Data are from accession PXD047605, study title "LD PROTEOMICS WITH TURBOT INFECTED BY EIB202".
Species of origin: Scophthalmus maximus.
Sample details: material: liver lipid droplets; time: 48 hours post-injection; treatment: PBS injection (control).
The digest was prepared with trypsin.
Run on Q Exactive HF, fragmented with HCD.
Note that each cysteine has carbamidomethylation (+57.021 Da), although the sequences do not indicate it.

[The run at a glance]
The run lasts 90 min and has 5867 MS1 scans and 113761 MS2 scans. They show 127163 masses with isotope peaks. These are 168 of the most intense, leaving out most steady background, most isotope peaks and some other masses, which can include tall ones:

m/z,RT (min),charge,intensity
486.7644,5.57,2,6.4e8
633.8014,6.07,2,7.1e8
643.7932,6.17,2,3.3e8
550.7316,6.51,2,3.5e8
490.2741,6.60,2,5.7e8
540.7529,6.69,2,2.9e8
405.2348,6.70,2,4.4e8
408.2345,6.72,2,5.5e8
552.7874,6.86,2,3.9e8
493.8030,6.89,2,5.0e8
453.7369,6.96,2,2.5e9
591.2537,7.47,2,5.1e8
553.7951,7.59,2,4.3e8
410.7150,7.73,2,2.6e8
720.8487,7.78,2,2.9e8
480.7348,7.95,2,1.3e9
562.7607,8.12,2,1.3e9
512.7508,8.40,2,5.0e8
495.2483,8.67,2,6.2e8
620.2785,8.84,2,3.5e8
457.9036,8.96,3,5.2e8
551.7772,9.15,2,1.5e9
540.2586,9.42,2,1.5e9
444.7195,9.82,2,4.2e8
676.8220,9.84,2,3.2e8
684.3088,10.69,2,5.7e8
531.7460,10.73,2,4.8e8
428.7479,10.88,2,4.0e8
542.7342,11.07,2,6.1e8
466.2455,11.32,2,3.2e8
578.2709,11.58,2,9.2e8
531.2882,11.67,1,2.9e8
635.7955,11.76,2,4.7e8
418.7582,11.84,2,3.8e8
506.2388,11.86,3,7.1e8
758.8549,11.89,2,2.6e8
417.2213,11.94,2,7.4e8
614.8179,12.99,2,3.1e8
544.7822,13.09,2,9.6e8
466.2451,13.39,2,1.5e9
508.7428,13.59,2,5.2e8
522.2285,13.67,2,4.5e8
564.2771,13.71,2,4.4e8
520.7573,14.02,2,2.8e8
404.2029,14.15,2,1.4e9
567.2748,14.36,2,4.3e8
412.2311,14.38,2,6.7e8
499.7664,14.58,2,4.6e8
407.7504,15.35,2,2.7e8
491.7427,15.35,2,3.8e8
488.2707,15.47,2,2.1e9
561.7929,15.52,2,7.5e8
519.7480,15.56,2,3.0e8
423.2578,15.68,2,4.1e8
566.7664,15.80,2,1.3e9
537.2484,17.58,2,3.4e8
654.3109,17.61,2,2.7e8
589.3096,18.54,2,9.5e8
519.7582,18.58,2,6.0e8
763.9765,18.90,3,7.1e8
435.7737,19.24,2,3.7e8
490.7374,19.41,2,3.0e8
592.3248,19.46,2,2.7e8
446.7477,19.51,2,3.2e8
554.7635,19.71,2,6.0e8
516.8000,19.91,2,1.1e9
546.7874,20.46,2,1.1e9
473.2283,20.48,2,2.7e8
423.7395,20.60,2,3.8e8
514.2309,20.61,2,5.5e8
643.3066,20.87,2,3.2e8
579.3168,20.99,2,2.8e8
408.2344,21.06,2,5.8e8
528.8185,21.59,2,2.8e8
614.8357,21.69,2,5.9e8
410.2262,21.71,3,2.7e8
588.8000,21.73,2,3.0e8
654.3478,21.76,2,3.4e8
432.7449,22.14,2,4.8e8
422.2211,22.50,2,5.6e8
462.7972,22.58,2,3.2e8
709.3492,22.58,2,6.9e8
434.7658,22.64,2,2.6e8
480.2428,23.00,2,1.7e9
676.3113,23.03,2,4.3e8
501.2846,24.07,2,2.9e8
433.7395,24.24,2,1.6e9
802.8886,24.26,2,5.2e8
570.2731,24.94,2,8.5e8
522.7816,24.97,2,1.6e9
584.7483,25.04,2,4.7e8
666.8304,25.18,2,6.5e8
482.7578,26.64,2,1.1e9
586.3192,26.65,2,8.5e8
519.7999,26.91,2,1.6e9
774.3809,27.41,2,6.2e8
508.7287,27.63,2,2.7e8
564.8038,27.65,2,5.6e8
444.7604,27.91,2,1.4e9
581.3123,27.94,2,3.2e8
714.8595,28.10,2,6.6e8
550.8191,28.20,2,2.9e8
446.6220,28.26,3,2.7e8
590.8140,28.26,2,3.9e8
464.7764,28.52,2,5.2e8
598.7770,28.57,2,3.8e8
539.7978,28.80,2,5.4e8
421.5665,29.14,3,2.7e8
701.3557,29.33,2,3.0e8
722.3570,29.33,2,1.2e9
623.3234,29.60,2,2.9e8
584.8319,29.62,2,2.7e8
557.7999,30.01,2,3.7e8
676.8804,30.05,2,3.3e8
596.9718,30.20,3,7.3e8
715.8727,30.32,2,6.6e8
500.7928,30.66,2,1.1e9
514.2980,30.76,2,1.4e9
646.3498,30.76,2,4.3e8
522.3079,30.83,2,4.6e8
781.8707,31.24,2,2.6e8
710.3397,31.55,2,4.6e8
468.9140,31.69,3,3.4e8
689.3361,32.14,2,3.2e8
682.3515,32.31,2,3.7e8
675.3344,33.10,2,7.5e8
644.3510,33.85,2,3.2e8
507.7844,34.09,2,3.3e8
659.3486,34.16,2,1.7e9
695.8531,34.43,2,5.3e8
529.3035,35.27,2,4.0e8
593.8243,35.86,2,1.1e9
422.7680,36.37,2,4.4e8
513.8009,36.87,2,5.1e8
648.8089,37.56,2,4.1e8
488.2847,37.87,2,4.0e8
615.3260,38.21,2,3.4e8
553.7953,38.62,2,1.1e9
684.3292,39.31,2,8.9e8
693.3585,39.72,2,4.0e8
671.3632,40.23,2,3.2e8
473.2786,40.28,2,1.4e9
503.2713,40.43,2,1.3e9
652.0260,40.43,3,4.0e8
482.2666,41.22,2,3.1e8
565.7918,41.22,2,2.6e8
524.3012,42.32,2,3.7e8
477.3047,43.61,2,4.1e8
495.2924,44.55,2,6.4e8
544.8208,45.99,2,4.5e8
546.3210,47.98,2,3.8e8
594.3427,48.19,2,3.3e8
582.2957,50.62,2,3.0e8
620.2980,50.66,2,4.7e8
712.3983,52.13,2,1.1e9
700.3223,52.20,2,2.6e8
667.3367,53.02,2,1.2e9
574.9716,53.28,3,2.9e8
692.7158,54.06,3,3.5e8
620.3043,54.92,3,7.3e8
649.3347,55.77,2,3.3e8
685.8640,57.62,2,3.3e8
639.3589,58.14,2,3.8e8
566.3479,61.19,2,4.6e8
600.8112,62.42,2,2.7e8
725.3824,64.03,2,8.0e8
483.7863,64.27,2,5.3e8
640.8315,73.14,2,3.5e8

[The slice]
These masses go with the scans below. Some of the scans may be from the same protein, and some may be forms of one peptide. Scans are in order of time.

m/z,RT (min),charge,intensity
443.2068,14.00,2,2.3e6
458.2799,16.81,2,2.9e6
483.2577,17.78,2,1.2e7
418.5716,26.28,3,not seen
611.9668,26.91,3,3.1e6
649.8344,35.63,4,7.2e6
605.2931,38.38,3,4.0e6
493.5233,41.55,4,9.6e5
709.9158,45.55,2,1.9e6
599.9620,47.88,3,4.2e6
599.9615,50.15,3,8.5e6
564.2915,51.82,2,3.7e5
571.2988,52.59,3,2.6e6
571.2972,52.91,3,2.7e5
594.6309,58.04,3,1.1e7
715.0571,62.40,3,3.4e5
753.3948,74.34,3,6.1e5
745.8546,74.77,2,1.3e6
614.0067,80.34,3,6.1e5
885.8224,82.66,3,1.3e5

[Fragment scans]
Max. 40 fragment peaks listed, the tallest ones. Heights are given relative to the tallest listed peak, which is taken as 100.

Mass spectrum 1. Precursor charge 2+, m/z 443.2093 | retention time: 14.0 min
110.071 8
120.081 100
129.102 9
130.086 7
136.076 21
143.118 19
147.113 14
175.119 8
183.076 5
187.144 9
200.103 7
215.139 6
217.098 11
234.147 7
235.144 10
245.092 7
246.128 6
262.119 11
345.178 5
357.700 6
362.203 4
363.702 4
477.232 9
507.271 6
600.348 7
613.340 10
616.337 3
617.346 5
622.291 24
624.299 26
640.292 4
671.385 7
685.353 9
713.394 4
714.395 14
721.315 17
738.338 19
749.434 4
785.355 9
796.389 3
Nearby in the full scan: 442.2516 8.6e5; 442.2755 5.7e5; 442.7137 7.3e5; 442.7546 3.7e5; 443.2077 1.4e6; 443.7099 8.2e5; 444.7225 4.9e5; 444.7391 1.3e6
Marked peaks:
imm. F	120.081
y5	624.299
y6	738.338
y6-17	721.315
y1	147.113
b2	262.119
y1-18	129.102
y4	477.232
y1-17	130.086
y2	234.147
b2-17	245.092
y3-17	345.178
y3	362.203
Rank 1: FNFDQSK [99%]
Protein: Dipeptidyl peptidase 3 (F2P81_009017, A0A6A4SXL4)

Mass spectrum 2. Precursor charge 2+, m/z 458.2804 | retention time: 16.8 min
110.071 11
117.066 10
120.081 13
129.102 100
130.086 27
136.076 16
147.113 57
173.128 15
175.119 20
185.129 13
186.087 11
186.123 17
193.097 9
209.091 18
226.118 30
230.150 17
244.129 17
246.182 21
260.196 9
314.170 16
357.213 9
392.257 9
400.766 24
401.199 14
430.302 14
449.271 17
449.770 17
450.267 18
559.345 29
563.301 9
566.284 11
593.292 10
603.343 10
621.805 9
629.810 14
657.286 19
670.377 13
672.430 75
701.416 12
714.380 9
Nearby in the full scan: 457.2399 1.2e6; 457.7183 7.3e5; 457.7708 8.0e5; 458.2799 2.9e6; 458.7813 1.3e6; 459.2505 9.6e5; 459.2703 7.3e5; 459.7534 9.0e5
Marked peaks:
y1-18	129.102
y6	672.430
y1	147.113
b2-18	226.118
y5	559.345
y1-17	130.086
y7^2	400.766
y2	246.182
precursor-17^2	449.770
precursor-18^2	449.271
b2	244.129
internal LEA	314.170
y4	430.302
b6	670.377
internal AL	185.129
b3	357.213
Rank 1: DKLEALVK [99%]
Protein: Dipeptidyl peptidase 3 (F2P81_009017, A0A6A4SXL4)

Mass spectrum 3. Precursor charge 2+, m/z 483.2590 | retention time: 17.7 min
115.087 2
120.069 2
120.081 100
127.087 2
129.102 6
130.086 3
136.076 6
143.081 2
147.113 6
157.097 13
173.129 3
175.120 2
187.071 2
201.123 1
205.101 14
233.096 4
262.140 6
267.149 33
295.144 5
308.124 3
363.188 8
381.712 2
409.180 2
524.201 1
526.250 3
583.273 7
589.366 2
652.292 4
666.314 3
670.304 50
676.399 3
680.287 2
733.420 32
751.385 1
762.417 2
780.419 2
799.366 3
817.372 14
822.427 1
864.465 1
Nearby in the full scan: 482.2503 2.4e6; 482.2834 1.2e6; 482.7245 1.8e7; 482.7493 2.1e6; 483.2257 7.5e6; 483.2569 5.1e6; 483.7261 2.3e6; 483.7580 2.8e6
Marked peaks:
y7	733.420
a2	205.101
b2	233.096
y6	676.399
y5	589.366
y1	175.120
y8	864.465
Rank 1: TMGSTSLIR [99%]
Protein: Fatty acid-binding protein, liver-type (fabp10a, A0A2U9AX53)

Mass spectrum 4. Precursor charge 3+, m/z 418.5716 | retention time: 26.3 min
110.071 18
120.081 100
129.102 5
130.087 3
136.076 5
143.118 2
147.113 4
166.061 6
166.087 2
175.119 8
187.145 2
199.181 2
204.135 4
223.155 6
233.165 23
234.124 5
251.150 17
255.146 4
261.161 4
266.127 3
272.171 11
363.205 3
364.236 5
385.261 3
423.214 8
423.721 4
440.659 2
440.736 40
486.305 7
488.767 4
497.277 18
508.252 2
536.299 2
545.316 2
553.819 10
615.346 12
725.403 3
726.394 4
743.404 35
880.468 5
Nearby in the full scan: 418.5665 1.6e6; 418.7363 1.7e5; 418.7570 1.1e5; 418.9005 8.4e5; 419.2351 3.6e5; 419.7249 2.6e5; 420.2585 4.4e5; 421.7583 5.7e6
Marked peaks:
imm. F	120.081
y7^2	440.736
y6	743.404
a2	233.165
y8^2	497.277
imm. H	110.071
internal LH	251.150
y5	615.346
y2	272.171
y9^2	553.819
y1	175.119
y4	486.305
internal LH-28	223.155
y7	880.468
internal LLH	364.236
y8-17^2	488.767
y2-17	255.146
b2	261.161
internal HQ	266.127
y3	385.261
internal LHQE	508.252
Rank 1: FLLHQETLPR [99%]
Protein: Nuclear pore complex protein Nup133 (SMAX5B_021281, A0A2U9BLQ6)

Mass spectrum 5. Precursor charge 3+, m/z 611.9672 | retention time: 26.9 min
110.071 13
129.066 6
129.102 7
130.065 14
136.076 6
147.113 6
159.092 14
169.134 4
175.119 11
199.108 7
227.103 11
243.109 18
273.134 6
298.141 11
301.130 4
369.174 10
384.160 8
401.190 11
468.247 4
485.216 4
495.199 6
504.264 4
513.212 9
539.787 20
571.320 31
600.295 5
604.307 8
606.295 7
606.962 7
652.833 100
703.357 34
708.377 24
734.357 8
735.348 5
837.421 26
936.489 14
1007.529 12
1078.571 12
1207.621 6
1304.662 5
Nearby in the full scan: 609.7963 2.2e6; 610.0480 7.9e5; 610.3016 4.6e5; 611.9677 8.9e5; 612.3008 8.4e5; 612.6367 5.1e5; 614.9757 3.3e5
Marked peaks:
y12^2	652.833
y13^2	703.357
y5	571.320
y7	837.421
y6	708.377
y10^2	539.787
b3	243.109
imm. W	159.092
y8	936.489
imm. H	110.071
y9	1007.529
y10	1078.571
internal PEA	298.141
internal PE	227.103
y1	175.119
internal PEAA	369.174
b5-17	513.212
y11^2	604.307
precursor-17^3	606.295
internal TP	199.108
b2	129.066
internal NW-28	273.134
y12	1304.662
internal PEAAV	468.247
y9^2	504.264
internal NW	301.130
Rank 1: AGNWTPEAAVEHPEAVR [99%]
Protein: Hcy-binding domain-containing protein (LOC118313322, A0A8D3ADK7)

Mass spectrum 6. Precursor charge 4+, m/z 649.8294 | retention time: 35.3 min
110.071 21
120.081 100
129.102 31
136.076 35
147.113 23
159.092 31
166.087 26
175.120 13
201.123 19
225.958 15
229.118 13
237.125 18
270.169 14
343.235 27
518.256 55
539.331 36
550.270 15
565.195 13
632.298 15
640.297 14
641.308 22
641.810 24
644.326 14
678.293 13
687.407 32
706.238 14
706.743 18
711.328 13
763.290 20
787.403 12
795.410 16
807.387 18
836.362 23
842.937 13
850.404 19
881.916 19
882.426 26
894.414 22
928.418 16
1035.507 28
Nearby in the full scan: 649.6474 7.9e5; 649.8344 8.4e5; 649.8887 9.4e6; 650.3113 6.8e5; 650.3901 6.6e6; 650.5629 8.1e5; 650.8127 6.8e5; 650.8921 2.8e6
Marked peaks:
imm. F	120.081
imm. Y	136.076
y7	687.407
y1-18	129.102
y3	343.235
y1	147.113
b9	894.414
imm. H	110.071
b16^2	881.916
b8	807.387
y14^2	795.410
b5	550.270
b13^2	711.328
y15-18^2	842.937
Rank 1: VQNHAAADSINYHVQNFGSSLPVK [90%]
Protein: Nuclear pore complex protein Nup133 (SMAX5B_021281, A0A2U9BLQ6)

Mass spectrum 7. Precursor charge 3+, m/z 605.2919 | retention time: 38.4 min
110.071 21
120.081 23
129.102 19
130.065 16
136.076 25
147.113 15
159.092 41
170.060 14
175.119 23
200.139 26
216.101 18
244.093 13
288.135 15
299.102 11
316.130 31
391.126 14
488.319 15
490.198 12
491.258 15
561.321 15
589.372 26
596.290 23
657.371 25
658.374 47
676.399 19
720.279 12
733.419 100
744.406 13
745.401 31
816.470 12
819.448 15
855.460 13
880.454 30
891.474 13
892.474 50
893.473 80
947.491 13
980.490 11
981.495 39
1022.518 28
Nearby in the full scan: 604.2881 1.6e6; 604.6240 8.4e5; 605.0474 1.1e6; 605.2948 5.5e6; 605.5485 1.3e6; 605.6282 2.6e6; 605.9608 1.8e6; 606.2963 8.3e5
Relative to scan 3, the neutral mass is about 848.35 Da heavier. Shared peaks include scan 3's y1, y5, y6 and y7.
Marked peaks:
y7	733.419
y9	981.495
y8	880.454
y5	589.372
y1	175.119
y6	676.399
a3	216.101
y9^2	491.258
y4	488.319
b4	391.126
b3	244.093
b7	720.279
b5	490.198
Rank 1: GGEM(ox)VETLTM(ox)GSTSLIR [99%]
Protein: Fatty acid-binding protein, liver-type (fabp10a, A0A2U9AX53)

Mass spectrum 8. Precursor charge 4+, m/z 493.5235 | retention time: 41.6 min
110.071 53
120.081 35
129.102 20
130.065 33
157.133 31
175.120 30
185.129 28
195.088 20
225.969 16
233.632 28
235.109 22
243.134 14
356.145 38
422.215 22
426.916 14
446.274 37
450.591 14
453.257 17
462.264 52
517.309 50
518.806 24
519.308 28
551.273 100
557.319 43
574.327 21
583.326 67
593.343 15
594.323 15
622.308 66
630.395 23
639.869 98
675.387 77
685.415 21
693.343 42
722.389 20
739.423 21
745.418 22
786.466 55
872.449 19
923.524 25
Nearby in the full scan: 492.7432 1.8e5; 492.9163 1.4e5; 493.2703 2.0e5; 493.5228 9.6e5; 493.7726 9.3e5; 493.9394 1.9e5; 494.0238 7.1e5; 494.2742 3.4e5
Marked peaks:
b5	551.273
y10^2	639.869
y11^2	675.387
y9^2	583.326
b6	622.308
y6	786.466
imm. H	110.071
y7^2	462.264
y4	557.319
b7	693.343
internal AL-28	157.133
y1	175.120
y8^2 13C	519.308
internal AL	185.129
y7	923.524
y8^2	518.806
y13^2	739.423
y9-18^2	574.327
y5	685.415
b2	195.088
y7-18^2	453.257
y10^3	426.916
y11^3	450.591
internal LE	243.134
Rank 1: HGLWGAALEIHTKPWVR [99%]
Protein: Hcy-binding domain-containing protein (LOC118313322, A0A8D3ADK7)

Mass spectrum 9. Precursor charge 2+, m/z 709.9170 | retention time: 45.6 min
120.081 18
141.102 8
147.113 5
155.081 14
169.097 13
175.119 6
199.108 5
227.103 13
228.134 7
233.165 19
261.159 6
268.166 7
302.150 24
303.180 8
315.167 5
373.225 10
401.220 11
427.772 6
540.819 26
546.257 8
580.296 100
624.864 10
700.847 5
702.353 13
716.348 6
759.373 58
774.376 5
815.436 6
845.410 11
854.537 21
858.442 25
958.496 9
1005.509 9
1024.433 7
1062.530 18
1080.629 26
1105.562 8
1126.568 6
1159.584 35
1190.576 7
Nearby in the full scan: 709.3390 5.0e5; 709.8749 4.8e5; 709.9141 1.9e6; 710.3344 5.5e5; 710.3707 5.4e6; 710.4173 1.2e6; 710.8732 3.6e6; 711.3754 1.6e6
Marked peaks: -
Rank 1: unassigned
A peptide near this m/z would explain some peaks: FIPGFVGGVQDGAR, 2+, precursor 710.37. Ions: y1 175.119, b2 261.159, y3 303.180, y7 702.353, y8 759.373, y9 858.442, y10 1005.509, y11 1062.530, y12 1159.584

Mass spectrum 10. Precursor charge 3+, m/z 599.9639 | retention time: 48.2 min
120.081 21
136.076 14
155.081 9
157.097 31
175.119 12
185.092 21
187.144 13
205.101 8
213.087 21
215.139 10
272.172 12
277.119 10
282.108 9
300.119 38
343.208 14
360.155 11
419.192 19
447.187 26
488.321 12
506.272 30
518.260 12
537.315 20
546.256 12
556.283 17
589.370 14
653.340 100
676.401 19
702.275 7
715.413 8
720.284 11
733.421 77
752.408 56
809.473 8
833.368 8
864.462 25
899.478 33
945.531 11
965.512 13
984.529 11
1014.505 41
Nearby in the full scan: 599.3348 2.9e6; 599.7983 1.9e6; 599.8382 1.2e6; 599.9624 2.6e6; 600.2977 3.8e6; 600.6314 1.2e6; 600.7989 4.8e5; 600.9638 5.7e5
Relative to scan 7, this peptide measures about 15.98 Da lighter. Recurring here: that scan's b7, y1, y4, y5, y6 and y7. Moved by the same mass: that scan's y8 to 864.462, y9 to 965.512.
Marked peaks:
y7	733.421
y8	864.462
y6	676.401
y5	589.370
y9	965.512
y1	175.119
y4	488.321
b7	720.284
y7-18	715.413
b8	833.368
b7-18	702.275
Rank 1: GGEM(ox)VETLTMGSTSLIR [99%]
Protein: Fatty acid-binding protein, liver-type (fabp10a, A0A2U9AX53)
Probable second peptide in the scan: SPDFVFYAPR, 2+, precursor 599.80. Ions: b2 185.092, y2 272.172, b3 300.119, y3 343.208, b4 447.187, y4 506.272, b5 546.256, y5 653.340, y6 752.408, y7 899.478, y8 1014.505

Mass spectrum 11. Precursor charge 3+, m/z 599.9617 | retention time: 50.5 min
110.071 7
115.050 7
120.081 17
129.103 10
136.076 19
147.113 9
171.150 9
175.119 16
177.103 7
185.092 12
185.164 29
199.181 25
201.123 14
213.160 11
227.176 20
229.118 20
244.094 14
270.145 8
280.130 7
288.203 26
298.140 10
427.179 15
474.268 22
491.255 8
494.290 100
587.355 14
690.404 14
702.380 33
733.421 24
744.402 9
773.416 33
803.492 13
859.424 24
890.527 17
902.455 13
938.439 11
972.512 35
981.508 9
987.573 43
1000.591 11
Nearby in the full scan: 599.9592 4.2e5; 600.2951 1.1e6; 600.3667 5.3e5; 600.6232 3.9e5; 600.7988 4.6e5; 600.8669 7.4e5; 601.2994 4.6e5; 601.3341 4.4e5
Relative to scan 7, the neutral mass is about 15.99 Da lighter. Recurring here: that scan's b3, y1, y7, y9 and y9^2.
Marked peaks:
y2	288.203
y7	733.421
y1	175.119
b3	244.094
y9	981.508
y9^2	491.255
b2	115.050
Rank 1: GGEMVETLTM(ox)GSTSLIR [90%]
Protein: Fatty acid-binding protein, liver-type (fabp10a, A0A2U9AX53)

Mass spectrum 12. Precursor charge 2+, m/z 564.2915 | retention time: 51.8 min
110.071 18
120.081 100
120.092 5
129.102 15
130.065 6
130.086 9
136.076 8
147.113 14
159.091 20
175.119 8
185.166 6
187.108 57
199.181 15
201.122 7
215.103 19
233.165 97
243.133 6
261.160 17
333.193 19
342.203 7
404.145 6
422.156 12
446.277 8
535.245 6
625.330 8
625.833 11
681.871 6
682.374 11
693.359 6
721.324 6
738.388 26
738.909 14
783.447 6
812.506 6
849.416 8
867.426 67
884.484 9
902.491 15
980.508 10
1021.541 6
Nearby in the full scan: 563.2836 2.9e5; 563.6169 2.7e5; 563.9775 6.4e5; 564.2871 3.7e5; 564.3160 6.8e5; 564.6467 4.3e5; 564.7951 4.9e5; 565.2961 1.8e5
Marked peaks:
imm. F	120.081
a2	233.165
y6	867.426
y5	738.388
imm. W	159.091
y2	333.193
b2	261.160
y1-18	129.102
y1	147.113
internal EYE	422.156
y7	980.508
y1-17	130.086
y6-18	849.416
y3	446.277
imm. Y	136.076
internal IE	243.133
internal EYE-18	404.145
Rank 1: FIEYELWK [98%]
Protein: Glutathione synthetase (F2P81_011958, A0A6A4SNA1)

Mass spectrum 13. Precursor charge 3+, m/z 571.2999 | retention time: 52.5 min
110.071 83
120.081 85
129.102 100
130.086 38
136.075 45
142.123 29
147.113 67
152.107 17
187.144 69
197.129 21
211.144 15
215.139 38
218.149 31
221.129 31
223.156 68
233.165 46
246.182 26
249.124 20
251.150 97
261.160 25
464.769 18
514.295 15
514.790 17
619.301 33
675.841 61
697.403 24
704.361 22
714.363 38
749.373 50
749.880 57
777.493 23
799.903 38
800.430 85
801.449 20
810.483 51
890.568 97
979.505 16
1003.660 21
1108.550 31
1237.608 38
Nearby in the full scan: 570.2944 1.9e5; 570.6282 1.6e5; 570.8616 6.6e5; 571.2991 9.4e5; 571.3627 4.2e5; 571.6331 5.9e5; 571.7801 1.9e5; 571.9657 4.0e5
Marked peaks:
y1-18	129.102
imm. F	120.081
a2	187.144
y1	147.113
y11^2	675.841
y12^2 13C	749.880
y12^2	749.373
y13^2	799.903
y1-17	130.086
b2	215.139
y10	1237.608
y10^2	619.301
y9	1108.550
y2	246.182
y3^2	197.129
y8	979.505
Rank 1: LTFLEEDDKDLFVK [99%]
Protein: Dipeptidyl peptidase 3 (F2P81_009017, A0A6A4SXL4)
Probable second peptide in the scan: HLLGLYLIAK, 2+, precursor 570.86. Ions: y2 218.149, b2 251.150, b6 697.403, b7 810.483, y8 890.568, y9 1003.660

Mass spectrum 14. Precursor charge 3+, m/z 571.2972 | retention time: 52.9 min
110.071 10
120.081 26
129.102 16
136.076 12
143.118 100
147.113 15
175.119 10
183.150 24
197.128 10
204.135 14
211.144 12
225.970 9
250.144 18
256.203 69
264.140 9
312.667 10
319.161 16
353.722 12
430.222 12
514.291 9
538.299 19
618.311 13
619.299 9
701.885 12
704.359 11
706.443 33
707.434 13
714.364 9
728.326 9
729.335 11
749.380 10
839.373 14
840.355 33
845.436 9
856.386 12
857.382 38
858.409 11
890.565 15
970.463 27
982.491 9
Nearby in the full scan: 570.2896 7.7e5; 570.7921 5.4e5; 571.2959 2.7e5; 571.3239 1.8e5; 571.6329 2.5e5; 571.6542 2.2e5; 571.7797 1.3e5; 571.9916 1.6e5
The same precursor as scan 13 and at about the same time. Recurring here: scan 13's y1, y3^2, y10^2 and y12^2.
Marked peaks:
imm. F	120.081
y1-18	129.102
y1	147.113
y3^2	197.128
y12^2	749.380
y10^2	619.299
Rank 1: LTFLEEDDKDLFVK [90%]
Protein: Dipeptidyl peptidase 3 (F2P81_009017, A0A6A4SXL4)
Probable second peptide in the scan: RWSPPPFNILENDK, 3+, precursor 571.63. Ions: b3 430.222, y5 618.311, y7 845.436, b8 982.491

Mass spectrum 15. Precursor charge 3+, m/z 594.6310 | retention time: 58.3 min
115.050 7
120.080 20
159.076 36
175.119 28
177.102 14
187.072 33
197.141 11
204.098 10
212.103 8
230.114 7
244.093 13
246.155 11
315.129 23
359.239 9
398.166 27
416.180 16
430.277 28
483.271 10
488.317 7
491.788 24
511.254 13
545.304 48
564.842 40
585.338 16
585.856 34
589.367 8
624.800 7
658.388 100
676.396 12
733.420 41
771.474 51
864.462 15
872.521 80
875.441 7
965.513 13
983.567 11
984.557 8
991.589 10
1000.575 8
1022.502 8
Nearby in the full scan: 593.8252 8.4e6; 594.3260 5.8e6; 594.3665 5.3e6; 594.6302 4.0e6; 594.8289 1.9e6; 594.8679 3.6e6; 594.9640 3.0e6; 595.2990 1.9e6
Compared with scan 11, this peptide measures about 15.99 Da lighter. Recurring here: scan 11's b2, b3, y1 and y7. Shifted by that mass: that scan's y9 to 965.513.
Marked peaks:
y6-18	658.388
y7	733.420
y1	175.119
y8	864.462
y9	965.513
b3	244.093
y6	676.396
y5	589.367
y4	488.317
b2	115.050
Rank 1: GGEMVETLTMGSTSLIR [99%]
Protein: Fatty acid-binding protein, liver-type (fabp10a, A0A2U9AX53)
Probable second peptide in the scan: DAQTLLDAIAR, 2+, precursor 593.83. Ions: b2 187.072, y2 246.155, b3 315.129, y3 359.239, b4 416.180, y4 430.277, y5 545.304, y7 771.474, y8 872.521, y9 1000.575

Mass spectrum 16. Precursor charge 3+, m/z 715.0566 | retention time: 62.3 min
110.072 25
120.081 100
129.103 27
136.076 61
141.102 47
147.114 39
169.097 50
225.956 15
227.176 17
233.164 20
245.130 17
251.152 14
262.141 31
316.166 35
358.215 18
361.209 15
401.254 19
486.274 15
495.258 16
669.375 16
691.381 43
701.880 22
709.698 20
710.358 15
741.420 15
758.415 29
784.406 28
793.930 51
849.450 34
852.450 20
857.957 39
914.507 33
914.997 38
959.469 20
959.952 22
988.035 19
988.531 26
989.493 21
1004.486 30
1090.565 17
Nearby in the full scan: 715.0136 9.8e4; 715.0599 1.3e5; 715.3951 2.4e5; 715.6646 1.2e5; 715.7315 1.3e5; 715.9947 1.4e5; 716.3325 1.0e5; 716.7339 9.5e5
Marked peaks:
imm. F	120.081
imm. Y	136.076
y14^2	793.930
b2	169.097
a2	141.102
y18^3	691.381
y15^2	857.957
y1	147.114
b3	316.166
y15-17^2	849.450
y16^2	914.507
y2	262.141
y13^2	758.415
y1-18	129.103
y17^2 13C	988.531
imm. H	110.072
y12^2	701.880
y8	989.493
y7	852.450
y17^2	988.035
internal PFL	358.215
y9	1090.565
internal PF	245.130
y8^2	495.258
y3	361.209
b7	741.420
internal PFLQ	486.274
Rank 1: APFLQALALQTHYNTLVDK [99%]
Protein: Glutathione synthetase (F2P81_011958, A0A6A4SNA1)

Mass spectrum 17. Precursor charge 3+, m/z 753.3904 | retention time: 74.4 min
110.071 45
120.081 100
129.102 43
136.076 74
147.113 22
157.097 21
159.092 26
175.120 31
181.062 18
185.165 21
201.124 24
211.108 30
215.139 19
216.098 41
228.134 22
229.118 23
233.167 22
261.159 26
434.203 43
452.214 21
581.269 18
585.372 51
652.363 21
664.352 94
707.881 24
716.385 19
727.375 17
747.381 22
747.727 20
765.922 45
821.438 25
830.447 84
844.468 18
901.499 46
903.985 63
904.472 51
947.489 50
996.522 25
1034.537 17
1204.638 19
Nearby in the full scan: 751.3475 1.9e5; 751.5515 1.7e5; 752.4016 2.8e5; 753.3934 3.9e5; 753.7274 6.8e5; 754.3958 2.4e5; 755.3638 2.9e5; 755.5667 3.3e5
Marked peaks:
imm. F	120.081
y19^3	664.352
y16^2	830.447
y17^2	903.985
y18^2	947.489
y15^2	765.922
imm. H	110.071
b5-18	434.203
y1-18	129.102
b2	211.108
y16-18^2	821.438
internal EV-28	201.124
y14-17^2	707.881
internal EV	229.118
y1	147.113
internal VQ	228.134
precursor-18^3	747.381
b5	452.214
y13^2	652.363
internal VG	157.097
precursor-17^3	747.727
y14^2	716.385
y12	1204.638
b6-18	581.269
y10	1034.537
Rank 1: LN(-nh3)GPSFEVQVGLHELLGHGSGK [30%]
Protein: Dipeptidyl peptidase 3 (F2P81_009017, A0A6A4SXL4), if the peptide is right

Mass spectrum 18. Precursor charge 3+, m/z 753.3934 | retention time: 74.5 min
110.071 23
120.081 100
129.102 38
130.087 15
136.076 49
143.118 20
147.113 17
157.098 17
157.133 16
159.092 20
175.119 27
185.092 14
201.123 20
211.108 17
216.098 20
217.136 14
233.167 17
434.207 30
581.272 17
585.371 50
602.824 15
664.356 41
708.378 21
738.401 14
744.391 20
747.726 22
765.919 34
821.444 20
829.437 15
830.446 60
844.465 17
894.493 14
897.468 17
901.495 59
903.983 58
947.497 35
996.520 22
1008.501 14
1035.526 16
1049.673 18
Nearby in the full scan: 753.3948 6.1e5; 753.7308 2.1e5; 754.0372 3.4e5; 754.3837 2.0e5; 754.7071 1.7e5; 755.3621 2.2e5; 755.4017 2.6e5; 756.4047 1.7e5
Marked peaks:
imm. F	120.081
y16^2	830.446
y17^2	903.983
y1-18	129.102
y18^2	947.497
y15^2	765.919
b5-18	434.207
imm. H	110.071
precursor-17^3	747.726
y16-18^2	821.444
b2	211.108
y9	897.468
y1	147.113
internal VG	157.098
b6-18	581.272
y12^2	602.824
y1-17	130.087
internal PS	185.092
Rank 1: LN(-nh3)GPSFEVQVGLHELLGHGSGK [40%]
Protein: Dipeptidyl peptidase 3 (F2P81_009017, A0A6A4SXL4), if the peptide is right

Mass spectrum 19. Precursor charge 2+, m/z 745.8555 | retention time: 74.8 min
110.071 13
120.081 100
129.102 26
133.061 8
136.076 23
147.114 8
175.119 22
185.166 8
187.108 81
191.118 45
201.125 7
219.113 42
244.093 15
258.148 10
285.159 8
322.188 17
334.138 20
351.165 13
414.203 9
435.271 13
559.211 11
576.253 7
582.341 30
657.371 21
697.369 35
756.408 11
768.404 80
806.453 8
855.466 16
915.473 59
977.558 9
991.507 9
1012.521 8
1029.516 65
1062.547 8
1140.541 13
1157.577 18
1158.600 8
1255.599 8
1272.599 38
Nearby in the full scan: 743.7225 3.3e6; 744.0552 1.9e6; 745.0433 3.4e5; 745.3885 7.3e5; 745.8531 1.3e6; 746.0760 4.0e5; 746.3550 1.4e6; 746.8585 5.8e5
Marked peaks:
imm. F	120.081
y6	768.404
y8	1029.516
y7	915.473
a2	191.118
b2	219.113
y10	1272.599
y5	697.369
y4	582.341
y1	175.119
b3	334.138
y9	1157.577
y2	322.188
internal DQ	244.093
y9-17	1140.541
y3	435.271
b5-17	559.211
Rank 1: FADQNFADFLFR [99%]
Protein: Nuclear pore complex protein Nup133 (SMAX5B_021281, A0A2U9BLQ6)

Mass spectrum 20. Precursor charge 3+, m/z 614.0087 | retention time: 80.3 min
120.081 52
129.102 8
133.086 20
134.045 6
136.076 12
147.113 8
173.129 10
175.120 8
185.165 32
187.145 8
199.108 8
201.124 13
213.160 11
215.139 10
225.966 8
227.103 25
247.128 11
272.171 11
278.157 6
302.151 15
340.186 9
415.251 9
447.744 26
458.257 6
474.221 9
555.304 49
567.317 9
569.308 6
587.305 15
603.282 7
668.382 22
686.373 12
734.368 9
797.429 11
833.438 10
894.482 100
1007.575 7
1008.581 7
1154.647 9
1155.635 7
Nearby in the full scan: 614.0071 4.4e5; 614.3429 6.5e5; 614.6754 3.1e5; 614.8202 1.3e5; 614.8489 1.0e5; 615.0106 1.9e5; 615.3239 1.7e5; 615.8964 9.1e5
Marked peaks:
y7	894.482
imm. F	120.081
y4	555.304
a2	185.165
y7^2	447.744
internal PE	227.103
y5	668.382
b6	587.305
b7	686.373
y6	797.429
y2	272.171
b2	213.160
b8	833.438
internal LPE	340.186
y9	1154.647
y1	175.120
internal PE-28	199.108
y8 13C	1008.581
y8	1007.575
b5	458.257
y9-17^2	569.308
y4^2	278.157
Rank 1: LVSSAEVFLPELPWPR [90%]
Protein: Dipeptidyl peptidase 3 (F2P81_009017, A0A6A4SXL4)

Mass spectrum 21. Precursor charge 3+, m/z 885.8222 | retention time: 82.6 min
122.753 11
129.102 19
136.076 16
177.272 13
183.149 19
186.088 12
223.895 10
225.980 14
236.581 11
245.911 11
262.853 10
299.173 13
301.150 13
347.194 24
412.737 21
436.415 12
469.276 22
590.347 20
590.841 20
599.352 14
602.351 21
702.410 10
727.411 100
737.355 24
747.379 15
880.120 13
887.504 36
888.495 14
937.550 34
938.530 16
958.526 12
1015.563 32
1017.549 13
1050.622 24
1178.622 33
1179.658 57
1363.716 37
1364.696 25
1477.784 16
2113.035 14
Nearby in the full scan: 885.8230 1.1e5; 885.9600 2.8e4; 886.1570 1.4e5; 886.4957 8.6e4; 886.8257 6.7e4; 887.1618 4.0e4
Marked peaks:
b6	727.411
b10	1179.658
y12	1363.716
y8	887.504
b8	937.550
y10	1178.622
y9	1015.563
b9	1050.622
y3	347.194
b8^2	469.276
y6	602.351
b7^2	412.737
b10^2	590.347
y1-18	129.102
imm. Y	136.076
b5	599.352
internal LGQ	299.173
internal GQ	186.088
Rank 1: RSELLQPLLELGQYQWVAALAEK [99%]
Protein: Nuclear pore complex protein Nup133 (SMAX5B_021281, A0A2U9BLQ6)

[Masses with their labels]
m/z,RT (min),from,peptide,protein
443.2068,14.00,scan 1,FNFDQSK,Dipeptidyl peptidase 3 (A0A6A4SXL4)
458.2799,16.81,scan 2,DKLEALVK,Dipeptidyl peptidase 3 (A0A6A4SXL4)
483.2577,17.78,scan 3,TMGSTSLIR,fabp10a
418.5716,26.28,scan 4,FLLHQETLPR,Nuclear pore complex protein Nup133 (A0A2U9BLQ6)
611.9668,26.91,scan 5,AGNWTPEAAVEHPEAVR,Hcy-binding domain-containing protein (A0A8D3ADK7)
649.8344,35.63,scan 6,VQNHAAADSINYHVQNFGSSLPVK,Nuclear pore complex protein Nup133 (A0A2U9BLQ6)
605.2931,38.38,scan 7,GGEM(ox)VETLTM(ox)GSTSLIR,fabp10a
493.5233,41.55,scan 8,HGLWGAALEIHTKPWVR,Hcy-binding domain-containing protein (A0A8D3ADK7)
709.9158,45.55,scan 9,unknown,-
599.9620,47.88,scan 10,GGEM(ox)VETLTMGSTSLIR,fabp10a
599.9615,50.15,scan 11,GGEMVETLTM(ox)GSTSLIR,fabp10a
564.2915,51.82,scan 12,FIEYELWK,Glutathione synthetase (A0A6A4SNA1)
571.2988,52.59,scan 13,LTFLEEDDKDLFVK,Dipeptidyl peptidase 3 (A0A6A4SXL4)
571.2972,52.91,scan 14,LTFLEEDDKDLFVK,Dipeptidyl peptidase 3 (A0A6A4SXL4)
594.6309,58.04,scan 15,GGEMVETLTMGSTSLIR,fabp10a
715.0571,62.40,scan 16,APFLQALALQTHYNTLVDK,Glutathione synthetase (A0A6A4SNA1)
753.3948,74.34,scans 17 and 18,LN(-nh3)GPSFEVQVGLHELLGHGSGK (only a guess),"Dipeptidyl peptidase 3 (A0A6A4SXL4), if the peptide is right"
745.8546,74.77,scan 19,FADQNFADFLFR,Nuclear pore complex protein Nup133 (A0A2U9BLQ6)
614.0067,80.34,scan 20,LVSSAEVFLPELPWPR,Dipeptidyl peptidase 3 (A0A6A4SXL4)
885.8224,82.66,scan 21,RSELLQPLLELGQYQWVAALAEK,Nuclear pore complex protein Nup133 (A0A2U9BLQ6)

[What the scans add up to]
- Scans 1, 2, 13, 14 and 20: 4 peptides of Dipeptidyl peptidase 3 (F2P81_009017, A0A6A4SXL4). These scans cover residues 947-954, 1171-1186, 1249-1262 and 1294-1300 of its 1551 residues. Scans 17 and 18 may belong here too.
- Scans 3, 7, 10, 11 and 15: 2 peptides of Fatty acid-binding protein, liver-type (fabp10a, A0A2U9AX53). These scans cover residues 105-121 of its 126 residues.
- Scans 4, 6, 19 and 21: 4 peptides of Nuclear pore complex protein Nup133 (SMAX5B_021281, A0A2U9BLQ6). These scans cover residues 51-74, 828-850, 877-888 and 986-995 of its 1141 residues.
- Scans 5 and 8: 2 peptides of Hcy-binding domain-containing protein (LOC118313322, A0A8D3ADK7). These scans cover residues 88-104 and 373-389 of its 429 residues.
- Scans 12 and 16: 2 peptides of Glutathione synthetase (F2P81_011958, A0A6A4SNA1). These scans cover residues 175-193 and 337-344 of its 590 residues.